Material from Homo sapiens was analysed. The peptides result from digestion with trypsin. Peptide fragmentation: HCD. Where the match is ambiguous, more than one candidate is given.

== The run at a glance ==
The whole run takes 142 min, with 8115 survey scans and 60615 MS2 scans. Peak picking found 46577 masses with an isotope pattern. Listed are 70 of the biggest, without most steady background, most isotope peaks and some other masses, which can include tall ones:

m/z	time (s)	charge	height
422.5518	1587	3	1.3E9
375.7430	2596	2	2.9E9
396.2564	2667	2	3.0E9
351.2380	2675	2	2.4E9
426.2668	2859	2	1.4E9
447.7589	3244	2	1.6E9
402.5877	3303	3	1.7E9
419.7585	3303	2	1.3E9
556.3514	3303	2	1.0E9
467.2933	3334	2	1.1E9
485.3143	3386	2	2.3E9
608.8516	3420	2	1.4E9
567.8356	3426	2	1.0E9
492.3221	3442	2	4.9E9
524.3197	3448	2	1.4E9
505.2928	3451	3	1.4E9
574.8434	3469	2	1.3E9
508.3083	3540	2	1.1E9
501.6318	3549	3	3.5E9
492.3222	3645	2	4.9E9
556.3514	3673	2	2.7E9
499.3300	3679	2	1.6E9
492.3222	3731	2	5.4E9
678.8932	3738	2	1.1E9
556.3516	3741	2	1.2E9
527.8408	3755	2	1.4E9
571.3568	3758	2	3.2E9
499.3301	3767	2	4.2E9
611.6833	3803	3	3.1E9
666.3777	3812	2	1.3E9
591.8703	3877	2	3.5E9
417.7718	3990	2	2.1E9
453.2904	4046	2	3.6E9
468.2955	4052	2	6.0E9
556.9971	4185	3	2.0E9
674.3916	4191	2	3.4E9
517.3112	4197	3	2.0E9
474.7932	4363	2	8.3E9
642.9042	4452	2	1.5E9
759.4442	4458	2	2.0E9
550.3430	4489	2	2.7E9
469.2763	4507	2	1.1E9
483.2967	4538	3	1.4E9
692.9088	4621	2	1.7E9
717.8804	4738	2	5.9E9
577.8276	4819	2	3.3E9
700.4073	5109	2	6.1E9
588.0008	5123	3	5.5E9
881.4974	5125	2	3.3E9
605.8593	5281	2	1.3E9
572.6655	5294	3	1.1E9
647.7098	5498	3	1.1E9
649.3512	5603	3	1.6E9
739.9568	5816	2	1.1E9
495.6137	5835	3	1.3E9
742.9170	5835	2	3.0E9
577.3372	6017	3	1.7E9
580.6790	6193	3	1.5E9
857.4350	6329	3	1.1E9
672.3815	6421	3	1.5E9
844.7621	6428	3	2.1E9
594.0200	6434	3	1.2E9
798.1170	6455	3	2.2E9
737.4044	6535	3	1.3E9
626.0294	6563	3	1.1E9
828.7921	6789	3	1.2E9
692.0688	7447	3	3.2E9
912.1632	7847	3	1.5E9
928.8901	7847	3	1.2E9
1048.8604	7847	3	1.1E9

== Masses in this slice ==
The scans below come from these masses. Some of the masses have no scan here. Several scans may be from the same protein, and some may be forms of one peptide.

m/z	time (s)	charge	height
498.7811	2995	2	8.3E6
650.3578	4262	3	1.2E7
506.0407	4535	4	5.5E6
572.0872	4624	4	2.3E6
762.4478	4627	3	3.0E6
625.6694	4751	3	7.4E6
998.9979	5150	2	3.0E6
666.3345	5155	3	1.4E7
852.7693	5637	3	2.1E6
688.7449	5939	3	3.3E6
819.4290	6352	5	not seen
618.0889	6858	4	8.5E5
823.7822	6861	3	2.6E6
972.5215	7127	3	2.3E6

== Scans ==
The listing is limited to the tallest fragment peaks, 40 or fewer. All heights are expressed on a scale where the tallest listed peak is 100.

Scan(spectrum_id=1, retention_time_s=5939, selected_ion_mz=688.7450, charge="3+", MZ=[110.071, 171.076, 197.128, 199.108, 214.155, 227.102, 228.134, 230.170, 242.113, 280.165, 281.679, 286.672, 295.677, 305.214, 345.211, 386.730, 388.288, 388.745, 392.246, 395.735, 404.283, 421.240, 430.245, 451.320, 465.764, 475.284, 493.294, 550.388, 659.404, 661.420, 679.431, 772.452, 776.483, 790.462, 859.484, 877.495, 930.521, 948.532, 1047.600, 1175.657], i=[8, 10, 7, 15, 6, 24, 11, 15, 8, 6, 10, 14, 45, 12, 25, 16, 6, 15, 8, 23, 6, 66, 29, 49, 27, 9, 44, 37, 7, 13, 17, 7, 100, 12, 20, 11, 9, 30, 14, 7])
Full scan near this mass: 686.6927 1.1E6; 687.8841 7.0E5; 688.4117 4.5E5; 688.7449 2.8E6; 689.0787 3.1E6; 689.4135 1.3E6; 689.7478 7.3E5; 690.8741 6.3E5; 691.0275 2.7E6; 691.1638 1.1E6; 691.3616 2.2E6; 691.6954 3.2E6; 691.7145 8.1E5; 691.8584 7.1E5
Matched peaks:
197.128	int PV
199.108	int TP
227.102	int PE
228.134	int VQ
305.214	tag ion
388.745	y4 2+
392.246	b1
451.320	y1
475.284	b2-H2O
493.294	b2
550.388	y2
661.420	y3-H2O
679.431	y3
772.452	b5-H2O
776.483	y4
790.462	b5
859.484	b6-H2O
877.495	b6
930.521	b7-H2O
948.532	b7
1047.600	b8
1175.657	b9
Putative peptide: [+304.2071]-STPVTSAVQIPEVK[+304.2071]
Match confidence: almost certain, 99%

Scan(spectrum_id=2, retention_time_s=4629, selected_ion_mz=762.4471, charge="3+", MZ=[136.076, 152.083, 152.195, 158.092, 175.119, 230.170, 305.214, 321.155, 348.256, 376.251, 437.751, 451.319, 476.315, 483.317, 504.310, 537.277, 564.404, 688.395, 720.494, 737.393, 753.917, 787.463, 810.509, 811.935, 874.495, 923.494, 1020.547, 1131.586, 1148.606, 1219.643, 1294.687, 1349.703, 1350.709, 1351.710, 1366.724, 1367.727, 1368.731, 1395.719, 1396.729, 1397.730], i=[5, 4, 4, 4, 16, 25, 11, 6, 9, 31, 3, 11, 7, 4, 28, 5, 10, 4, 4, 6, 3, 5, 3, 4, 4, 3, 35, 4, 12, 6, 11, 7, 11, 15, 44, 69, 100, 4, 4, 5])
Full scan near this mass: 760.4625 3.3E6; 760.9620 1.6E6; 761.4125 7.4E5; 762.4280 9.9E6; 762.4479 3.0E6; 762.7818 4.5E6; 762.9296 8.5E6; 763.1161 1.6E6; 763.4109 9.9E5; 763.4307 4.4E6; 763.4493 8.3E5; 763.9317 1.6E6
Matched peaks:
305.214	tag ion
451.319	y1
483.317	b3 2+
564.404	y2
720.494	y4
811.935	b9 2+
Putative peptide: [+304.2071]-K[+304.2071]IDENENNGVLK[+304.2071]
Match confidence: highly likely, 90%
Probably co-isolated: [+304.2071]-AQPSVSLGAAYR/2 at m/z 762.43, with y1 175.119, b2 504.310, y5 537.277, b4 688.395, y7 737.393, b5 787.463, b6 874.495, y9 923.494, y10 1020.547, y11 1148.606

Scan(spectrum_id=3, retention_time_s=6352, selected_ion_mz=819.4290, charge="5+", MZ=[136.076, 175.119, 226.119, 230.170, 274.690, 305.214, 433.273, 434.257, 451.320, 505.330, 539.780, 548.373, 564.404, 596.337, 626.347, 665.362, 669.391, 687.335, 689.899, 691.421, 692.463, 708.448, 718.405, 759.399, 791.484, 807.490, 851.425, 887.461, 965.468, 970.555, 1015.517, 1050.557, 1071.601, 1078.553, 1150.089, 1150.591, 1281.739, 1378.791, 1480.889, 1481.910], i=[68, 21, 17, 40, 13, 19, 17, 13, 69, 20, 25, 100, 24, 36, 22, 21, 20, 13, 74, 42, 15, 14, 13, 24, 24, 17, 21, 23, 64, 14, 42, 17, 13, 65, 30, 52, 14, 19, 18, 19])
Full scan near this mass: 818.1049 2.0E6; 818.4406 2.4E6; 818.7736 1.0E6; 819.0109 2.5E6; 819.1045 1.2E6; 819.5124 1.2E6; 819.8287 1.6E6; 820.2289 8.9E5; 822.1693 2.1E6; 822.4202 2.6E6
Matched peaks:
136.076	immonium Y
274.690	y2 2+
305.214	tag ion
433.273	b1
451.320	y1
548.373	y2
596.337	b2
759.399	b3
887.461	b4
1015.517	b5
Putative peptide: [+304.2071]-QYYQQPTATAAAVAAAAQPQPSVAETYYQTAPK[+304.2071]
Match confidence: about even, 60%

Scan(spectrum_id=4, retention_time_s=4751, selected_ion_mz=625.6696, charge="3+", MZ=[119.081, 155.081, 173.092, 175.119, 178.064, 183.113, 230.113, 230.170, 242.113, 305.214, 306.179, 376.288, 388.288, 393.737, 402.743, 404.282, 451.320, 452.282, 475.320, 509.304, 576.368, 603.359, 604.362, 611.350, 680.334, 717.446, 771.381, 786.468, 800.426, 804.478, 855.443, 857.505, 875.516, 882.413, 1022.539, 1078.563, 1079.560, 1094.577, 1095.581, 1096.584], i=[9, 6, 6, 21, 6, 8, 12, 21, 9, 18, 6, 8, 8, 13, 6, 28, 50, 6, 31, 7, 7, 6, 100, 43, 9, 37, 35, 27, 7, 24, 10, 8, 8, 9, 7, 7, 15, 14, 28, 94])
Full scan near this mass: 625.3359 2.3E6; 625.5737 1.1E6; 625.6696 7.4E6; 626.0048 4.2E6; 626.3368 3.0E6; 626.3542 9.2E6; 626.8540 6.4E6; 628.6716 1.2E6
Matched peaks:
155.081	int AT-H2O
173.092	int AT
230.113	int TQ
305.214	tag ion
306.179	y2 2+
376.288	a1
404.282	b1
451.320	y1
475.320	b2
576.368	a3
604.362	b3
611.350	y2
717.446	b4
771.381	y3
786.468	b5-H2O
804.478	b5
857.505	b6-H2O
875.516	b6
882.413	y4-NH3
Putative peptide: [+304.2071]-VAELSATQC[+57.0215]C[+57.0215]K[+304.2071]
Match confidence: almost certain, 99%

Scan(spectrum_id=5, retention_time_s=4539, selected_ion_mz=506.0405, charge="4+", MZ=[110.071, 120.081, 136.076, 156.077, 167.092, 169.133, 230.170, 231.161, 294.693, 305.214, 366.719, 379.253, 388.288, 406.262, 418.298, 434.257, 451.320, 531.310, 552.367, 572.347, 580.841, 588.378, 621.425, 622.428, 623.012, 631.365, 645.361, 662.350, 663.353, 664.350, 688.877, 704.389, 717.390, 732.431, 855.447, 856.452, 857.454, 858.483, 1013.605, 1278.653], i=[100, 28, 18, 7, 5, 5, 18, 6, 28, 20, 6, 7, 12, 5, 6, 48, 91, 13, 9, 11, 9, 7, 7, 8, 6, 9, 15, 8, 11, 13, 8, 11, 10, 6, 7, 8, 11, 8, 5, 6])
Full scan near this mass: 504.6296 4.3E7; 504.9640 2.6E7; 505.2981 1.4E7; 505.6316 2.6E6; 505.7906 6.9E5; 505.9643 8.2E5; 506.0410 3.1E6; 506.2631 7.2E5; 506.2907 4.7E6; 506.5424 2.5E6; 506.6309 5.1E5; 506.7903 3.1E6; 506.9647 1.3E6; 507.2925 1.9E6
Matched peaks:
110.071	immonium H
120.081	immonium F
231.161	b1 2+
294.693	y2 2+
305.214	tag ion
366.719	y4 2+
451.320	y1
572.347	b2-NH3
580.841	b7 2+
588.378	y2
645.361	b8 2+
688.877	b9 2+
717.390	b10 2+
732.431	y4
1013.605	b6
Putative peptide: [+304.2071]-RQPVLDFESGHK[+304.2071]
Match confidence: almost certain, 99%

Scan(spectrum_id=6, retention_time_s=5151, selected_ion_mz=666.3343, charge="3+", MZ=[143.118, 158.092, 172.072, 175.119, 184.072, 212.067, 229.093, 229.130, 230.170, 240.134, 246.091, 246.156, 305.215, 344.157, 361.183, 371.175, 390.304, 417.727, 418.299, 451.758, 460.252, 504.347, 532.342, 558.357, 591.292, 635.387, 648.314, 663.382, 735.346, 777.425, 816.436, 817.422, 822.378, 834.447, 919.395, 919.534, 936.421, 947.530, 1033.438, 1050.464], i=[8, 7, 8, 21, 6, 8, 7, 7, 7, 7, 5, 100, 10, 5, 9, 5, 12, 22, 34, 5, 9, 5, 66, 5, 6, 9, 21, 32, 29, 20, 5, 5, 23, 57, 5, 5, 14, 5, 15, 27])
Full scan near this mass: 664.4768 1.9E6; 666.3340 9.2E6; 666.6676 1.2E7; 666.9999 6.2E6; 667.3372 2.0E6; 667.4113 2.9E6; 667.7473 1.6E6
Matched peaks:
158.092	y1-NH3
172.072	int NG
175.119	y1
229.093	int NN
229.130	y2-NH3
246.091	int NM
246.156	y2
305.215	tag ion
344.157	y3-NH3
361.183	y3
390.304	a1
418.299	b1
460.252	y4
504.347	a2
532.342	b2
591.292	y5
635.387	a3
648.314	y6
663.382	b3
735.346	y7
777.425	b4
816.436	b5-H2O
817.422	b5-NH3
822.378	y8
834.447	b5
919.395	y9-NH3
919.534	a6
936.421	y9
947.530	b6
1033.438	y10-NH3
1050.464	y10
Putative peptide: [+304.2071]-INMNGINNSSGMVDAR
Match confidence: almost certain, 99%

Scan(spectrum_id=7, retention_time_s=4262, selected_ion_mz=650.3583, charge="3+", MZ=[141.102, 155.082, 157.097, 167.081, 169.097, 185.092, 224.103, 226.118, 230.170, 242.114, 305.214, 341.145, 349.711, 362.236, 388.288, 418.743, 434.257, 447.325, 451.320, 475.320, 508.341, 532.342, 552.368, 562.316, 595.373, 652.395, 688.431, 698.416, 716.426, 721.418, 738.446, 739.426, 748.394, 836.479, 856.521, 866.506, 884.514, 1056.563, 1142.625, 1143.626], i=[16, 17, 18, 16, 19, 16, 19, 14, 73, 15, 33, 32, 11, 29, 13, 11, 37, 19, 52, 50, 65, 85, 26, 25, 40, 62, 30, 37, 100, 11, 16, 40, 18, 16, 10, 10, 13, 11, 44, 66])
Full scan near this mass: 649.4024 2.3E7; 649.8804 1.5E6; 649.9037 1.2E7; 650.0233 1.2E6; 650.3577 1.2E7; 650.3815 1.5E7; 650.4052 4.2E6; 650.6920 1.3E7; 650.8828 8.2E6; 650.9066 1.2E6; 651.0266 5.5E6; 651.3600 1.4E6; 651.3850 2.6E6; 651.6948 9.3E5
Matched peaks:
141.102	int PA-CO
155.082	int GP
157.097	int PS-CO
167.081	int PS-H2O
169.097	int PA
185.092	int PS
224.103	int GPS-H2O
226.118	int PAG
242.114	int GPS
305.214	tag ion
341.145	int PAGD
362.236	b1
418.743	y6 2+
447.325	a2
451.320	y1
475.320	b2
508.341	y2
532.342	b3
595.373	y3
652.395	y4
688.431	a5
698.416	b5-H2O
716.426	b5
721.418	y5-H2O
739.426	y5
836.479	y6
856.521	a7
866.506	b7-H2O
884.514	b7
1056.563	b9
Putative peptide: [+304.2071]-GLGPSPAGDGPSGSGK[+304.2071]
Match confidence: almost certain, 99%

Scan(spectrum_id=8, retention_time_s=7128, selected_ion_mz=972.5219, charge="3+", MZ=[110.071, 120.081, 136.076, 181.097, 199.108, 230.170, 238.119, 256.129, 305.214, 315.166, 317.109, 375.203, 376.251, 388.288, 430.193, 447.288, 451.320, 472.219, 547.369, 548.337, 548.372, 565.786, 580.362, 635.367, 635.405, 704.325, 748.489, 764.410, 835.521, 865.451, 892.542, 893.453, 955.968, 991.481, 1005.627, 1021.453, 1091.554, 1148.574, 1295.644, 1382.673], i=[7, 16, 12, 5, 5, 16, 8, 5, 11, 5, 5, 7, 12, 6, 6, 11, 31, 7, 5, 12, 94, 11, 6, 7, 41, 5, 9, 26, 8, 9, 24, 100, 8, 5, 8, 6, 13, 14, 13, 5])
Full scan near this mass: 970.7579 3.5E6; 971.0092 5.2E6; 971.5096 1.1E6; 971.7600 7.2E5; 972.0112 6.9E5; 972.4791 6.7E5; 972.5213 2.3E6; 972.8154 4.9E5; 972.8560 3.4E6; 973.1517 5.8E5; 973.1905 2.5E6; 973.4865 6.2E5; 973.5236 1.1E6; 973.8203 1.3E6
Matched peaks:
120.081	immonium F
181.097	int PT-H2O
199.108	int PT
238.119	int PTG-H2O
256.129	int PTG
305.214	tag ion
315.166	int SNL
317.109	int DSN
376.251	b1
430.193	int DSNL
447.288	b2
451.320	y1
548.337	b3
548.372	y2
635.367	b4
635.405	y3
748.489	y4
764.410	b5
835.521	y5
892.542	y6
893.453	b6
1005.627	y7
1091.554	b8
1148.574	b9
1295.644	b10
1382.673	b11
Putative peptide: [+304.2071]-AATSEEPTGFSVDSNLLGSLSPK[+304.2071]
Match confidence: almost certain, 99%

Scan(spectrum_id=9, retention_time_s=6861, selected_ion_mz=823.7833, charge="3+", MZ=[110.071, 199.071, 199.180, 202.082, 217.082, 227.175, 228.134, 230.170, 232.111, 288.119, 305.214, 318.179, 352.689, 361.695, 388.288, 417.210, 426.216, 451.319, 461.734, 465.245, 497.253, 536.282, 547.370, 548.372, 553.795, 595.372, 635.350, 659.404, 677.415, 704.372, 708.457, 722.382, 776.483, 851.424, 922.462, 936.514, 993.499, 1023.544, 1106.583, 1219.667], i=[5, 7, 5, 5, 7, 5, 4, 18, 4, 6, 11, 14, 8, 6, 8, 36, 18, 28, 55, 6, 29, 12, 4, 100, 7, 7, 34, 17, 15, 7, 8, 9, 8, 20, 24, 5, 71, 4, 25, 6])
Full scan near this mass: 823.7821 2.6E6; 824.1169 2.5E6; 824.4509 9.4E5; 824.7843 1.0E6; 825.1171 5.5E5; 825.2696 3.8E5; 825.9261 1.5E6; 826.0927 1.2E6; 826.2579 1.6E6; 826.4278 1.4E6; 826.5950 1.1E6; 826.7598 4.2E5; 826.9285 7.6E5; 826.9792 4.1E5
Matched peaks:
199.071	int SE-H2O
199.180	int II-CO
202.082	int NS
217.082	int SE
227.175	int II
228.134	int LN
288.119	int SEA
305.214	tag ion
451.319	y1
465.245	b1
536.282	b2
548.372	y2
635.350	b3
659.404	y3-H2O
677.415	y3
704.372	b4-H2O
722.382	b4
776.483	y4
851.424	b5
922.462	b6
936.514	y5
993.499	b7
1023.544	y6
1106.583	b8
1219.667	b9
Putative peptide: [+304.2071]-C[+57.0215]AVSEAAIILNSC[+57.0215]VEPK[+304.2071]
Match confidence: almost certain, 99%

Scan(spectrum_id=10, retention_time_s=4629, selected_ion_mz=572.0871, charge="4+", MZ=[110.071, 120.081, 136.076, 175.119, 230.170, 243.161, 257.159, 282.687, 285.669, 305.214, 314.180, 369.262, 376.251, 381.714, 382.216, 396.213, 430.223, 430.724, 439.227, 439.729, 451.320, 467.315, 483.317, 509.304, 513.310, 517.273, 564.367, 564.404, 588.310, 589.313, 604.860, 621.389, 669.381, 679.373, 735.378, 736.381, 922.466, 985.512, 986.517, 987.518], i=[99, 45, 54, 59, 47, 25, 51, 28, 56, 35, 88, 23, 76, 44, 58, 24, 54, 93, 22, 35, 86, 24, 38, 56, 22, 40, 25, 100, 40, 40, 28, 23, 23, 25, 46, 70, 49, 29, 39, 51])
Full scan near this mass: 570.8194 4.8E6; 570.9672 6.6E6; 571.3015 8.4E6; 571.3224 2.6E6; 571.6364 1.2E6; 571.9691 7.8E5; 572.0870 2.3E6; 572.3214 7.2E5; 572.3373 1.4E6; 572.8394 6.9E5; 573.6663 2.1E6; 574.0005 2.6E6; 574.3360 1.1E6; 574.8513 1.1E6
Same neutral mass as scan 2, in a different charge state and at about the same time. Shared peaks include scan 2's b3 2+, y1 and y2.
Matched peaks:
305.214	tag ion
369.262	b1 2+
451.320	y1
483.317	b3 2+
564.404	y2
604.860	b5 2+
669.381	b6 2+
Putative peptide: [+304.2071]-K[+304.2071]IDENENNGVLK[+304.2071]
Match confidence: almost certain, 99%

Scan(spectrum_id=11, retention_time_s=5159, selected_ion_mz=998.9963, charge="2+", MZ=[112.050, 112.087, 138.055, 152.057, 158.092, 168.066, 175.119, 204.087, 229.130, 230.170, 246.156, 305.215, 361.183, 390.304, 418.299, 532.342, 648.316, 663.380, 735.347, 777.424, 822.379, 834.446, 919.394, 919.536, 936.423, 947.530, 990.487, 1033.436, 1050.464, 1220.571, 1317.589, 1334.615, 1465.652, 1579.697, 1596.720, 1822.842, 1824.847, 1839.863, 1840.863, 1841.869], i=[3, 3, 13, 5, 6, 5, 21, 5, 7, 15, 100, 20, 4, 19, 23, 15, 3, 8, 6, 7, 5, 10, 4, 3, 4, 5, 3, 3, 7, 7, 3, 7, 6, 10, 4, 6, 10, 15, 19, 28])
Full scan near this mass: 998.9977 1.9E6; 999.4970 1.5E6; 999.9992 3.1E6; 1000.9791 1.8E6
The same neutral mass as scan 6, at another charge and at about the same time. The peaks in common include scan 6's y1, y2, y3, y6, y7, y8, y9 and y10.
Matched peaks:
112.087	immonium R-NH3
158.092	y1-NH3
175.119	y1
229.130	y2-NH3
246.156	y2
305.215	tag ion
361.183	y3
390.304	a1
418.299	b1
532.342	b2
648.316	y6
663.380	b3
735.347	y7
777.424	b4
822.379	y8
834.446	b5
919.394	y9-NH3
919.536	a6
936.423	y9
947.530	b6
990.487	p-NH3 2+
1033.436	y10-NH3
1050.464	y10
1220.571	y12
1317.589	y13-NH3
1334.615	y13
1465.652	y14
1579.697	y15
Putative peptide: [+304.2071]-INMNGINNSSGMVDAR
Match confidence: almost certain, 99%

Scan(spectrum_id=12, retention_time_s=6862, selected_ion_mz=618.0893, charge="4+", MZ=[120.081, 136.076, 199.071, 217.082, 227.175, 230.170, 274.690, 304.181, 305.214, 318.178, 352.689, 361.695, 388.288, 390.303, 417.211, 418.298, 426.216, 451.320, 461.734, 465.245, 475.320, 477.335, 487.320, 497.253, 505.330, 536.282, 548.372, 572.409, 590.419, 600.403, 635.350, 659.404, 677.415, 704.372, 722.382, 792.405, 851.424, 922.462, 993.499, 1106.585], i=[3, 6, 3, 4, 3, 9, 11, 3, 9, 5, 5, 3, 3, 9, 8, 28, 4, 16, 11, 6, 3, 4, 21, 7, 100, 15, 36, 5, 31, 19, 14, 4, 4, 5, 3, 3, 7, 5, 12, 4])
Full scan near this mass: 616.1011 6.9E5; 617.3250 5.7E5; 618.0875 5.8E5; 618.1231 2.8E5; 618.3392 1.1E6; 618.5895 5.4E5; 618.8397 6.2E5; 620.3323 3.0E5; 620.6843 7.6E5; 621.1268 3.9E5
The same neutral mass as scan 9, in a different charge state and at about the same time. The peaks in common include that scan's b4, b5, b6, b7, b8, y1, y2 and y3.
Matched peaks:
274.690	y2 2+
305.214	tag ion
451.320	y1
465.245	b1
536.282	b2
548.372	y2
635.350	b3
659.404	y3-H2O
677.415	y3
704.372	b4-H2O
722.382	b4
851.424	b5
922.462	b6
993.499	b7
1106.585	b8
Putative peptide: [+304.2071]-C[+57.0215]AVSEAAIILNSC[+57.0215]VEPK[+304.2071]
Match confidence: almost certain, 99%

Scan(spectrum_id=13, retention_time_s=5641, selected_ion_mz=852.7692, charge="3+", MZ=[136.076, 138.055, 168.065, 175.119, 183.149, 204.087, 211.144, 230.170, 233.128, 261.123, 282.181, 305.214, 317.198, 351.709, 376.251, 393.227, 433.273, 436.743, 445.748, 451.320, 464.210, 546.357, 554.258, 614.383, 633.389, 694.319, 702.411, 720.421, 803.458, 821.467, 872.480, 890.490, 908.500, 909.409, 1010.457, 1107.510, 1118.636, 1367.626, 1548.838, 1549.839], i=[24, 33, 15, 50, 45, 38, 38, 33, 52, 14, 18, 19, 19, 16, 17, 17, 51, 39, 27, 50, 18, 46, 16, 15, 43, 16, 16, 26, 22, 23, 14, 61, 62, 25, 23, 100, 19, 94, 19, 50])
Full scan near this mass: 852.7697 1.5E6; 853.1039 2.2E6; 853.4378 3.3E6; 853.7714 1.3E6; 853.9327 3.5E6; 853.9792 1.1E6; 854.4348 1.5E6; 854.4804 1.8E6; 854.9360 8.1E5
Matched peaks:
136.076	immonium Y
175.119	y1
183.149	int PL-CO
211.144	int PL
233.128	int PY-CO
261.123	int PY
282.181	int PLA
305.214	tag ion
433.273	b1
464.210	y4
546.357	b2
554.258	y10 2+
633.389	b3
694.319	y6
702.411	b4-H2O
720.421	b4
803.458	b5-H2O
821.467	b5
890.490	b6-H2O
908.500	b6
909.409	y8
1010.457	y9
1107.510	y10
1118.636	b8
1367.626	y12
Putative peptide: [+304.2071]-QLSSTSPLAPYPTSQMVSSDR
Match confidence: almost certain, 99%

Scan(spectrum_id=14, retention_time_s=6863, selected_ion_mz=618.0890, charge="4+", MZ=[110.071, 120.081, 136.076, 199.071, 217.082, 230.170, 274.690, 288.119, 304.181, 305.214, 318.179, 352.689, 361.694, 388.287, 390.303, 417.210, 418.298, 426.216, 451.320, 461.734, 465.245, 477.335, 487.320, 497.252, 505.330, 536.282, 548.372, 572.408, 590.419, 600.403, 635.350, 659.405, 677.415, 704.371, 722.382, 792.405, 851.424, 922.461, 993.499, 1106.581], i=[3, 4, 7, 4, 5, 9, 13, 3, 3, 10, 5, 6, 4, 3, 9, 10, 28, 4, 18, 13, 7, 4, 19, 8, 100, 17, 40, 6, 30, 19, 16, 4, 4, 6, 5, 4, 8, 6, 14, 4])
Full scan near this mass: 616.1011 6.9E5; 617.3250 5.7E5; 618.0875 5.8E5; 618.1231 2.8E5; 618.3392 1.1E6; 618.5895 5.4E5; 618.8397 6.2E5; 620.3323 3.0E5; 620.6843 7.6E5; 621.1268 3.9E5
Same neutral mass as scan 9, in a different charge state and at about the same time. Shared peaks include that scan's b4, b5, b6, b7, b8, y1, y2 and y3.
Matched peaks:
274.690	y2 2+
288.119	int SEA
305.214	tag ion
451.320	y1
465.245	b1
536.282	b2
548.372	y2
635.350	b3
659.405	y3-H2O
677.415	y3
704.371	b4-H2O
722.382	b4
851.424	b5
922.461	b6
993.499	b7
1106.581	b8
Putative peptide: [+304.2071]-C[+57.0215]AVSEAAIILNSC[+57.0215]VEPK[+304.2071]
Match confidence: almost certain, 99%

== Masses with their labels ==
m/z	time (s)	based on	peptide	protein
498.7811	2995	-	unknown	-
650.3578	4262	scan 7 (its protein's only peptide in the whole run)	[+304.2071]-GLGPSPAGDGPSGSGK[+304.2071]	BAD (rests on one peptide)
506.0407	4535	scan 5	[+304.2071]-RQPVLDFESGHK[+304.2071]	DCAF8
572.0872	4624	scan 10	[+304.2071]-K[+304.2071]IDENENNGVLK[+304.2071]	DCAF8
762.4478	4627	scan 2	[+304.2071]-K[+304.2071]IDENENNGVLK[+304.2071]	DCAF8
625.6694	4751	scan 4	[+304.2071]-VAELSATQC[+57.0215]C[+57.0215]K[+304.2071]	DCAF8
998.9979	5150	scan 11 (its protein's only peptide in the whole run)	[+304.2071]-INMNGINNSSGMVDAR	UBE2V2 (rests on one peptide)
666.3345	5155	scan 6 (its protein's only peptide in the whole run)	[+304.2071]-INMNGINNSSGMVDAR	UBE2V2 (rests on one peptide)
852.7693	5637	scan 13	[+304.2071]-QLSSTSPLAPYPTSQMVSSDR	CRTC3
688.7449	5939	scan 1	[+304.2071]-STPVTSAVQIPEVK[+304.2071]	ZFR
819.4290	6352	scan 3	[+304.2071]-QYYQQPTATAAAVAAAAQPQPSVAETYYQTAPK[+304.2071] (uncertain)	ZFR, if the peptide is right
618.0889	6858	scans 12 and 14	[+304.2071]-C[+57.0215]AVSEAAIILNSC[+57.0215]VEPK[+304.2071]	ZFR
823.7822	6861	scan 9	[+304.2071]-C[+57.0215]AVSEAAIILNSC[+57.0215]VEPK[+304.2071]	ZFR
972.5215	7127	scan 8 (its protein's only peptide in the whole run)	[+304.2071]-AATSEEPTGFSVDSNLLGSLSPK[+304.2071]	ARHGEF17 (rests on one peptide)

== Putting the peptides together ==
- Scans 1, 9, 12 and 14: 2 peptides of Zinc finger RNA-binding protein (ZFR, Q96KR1). These scans cover residues 528-541 and 844-860 of its 1074 residues. Scan 3 may belong here too.
- Scans 2, 4, 5 and 10: 3 peptides of DDB1- and CUL4-associated factor 8 (DCAF8, Q5TAQ9). These scans cover residues 225-236, 264-274 and 363-374 of its 597 residues.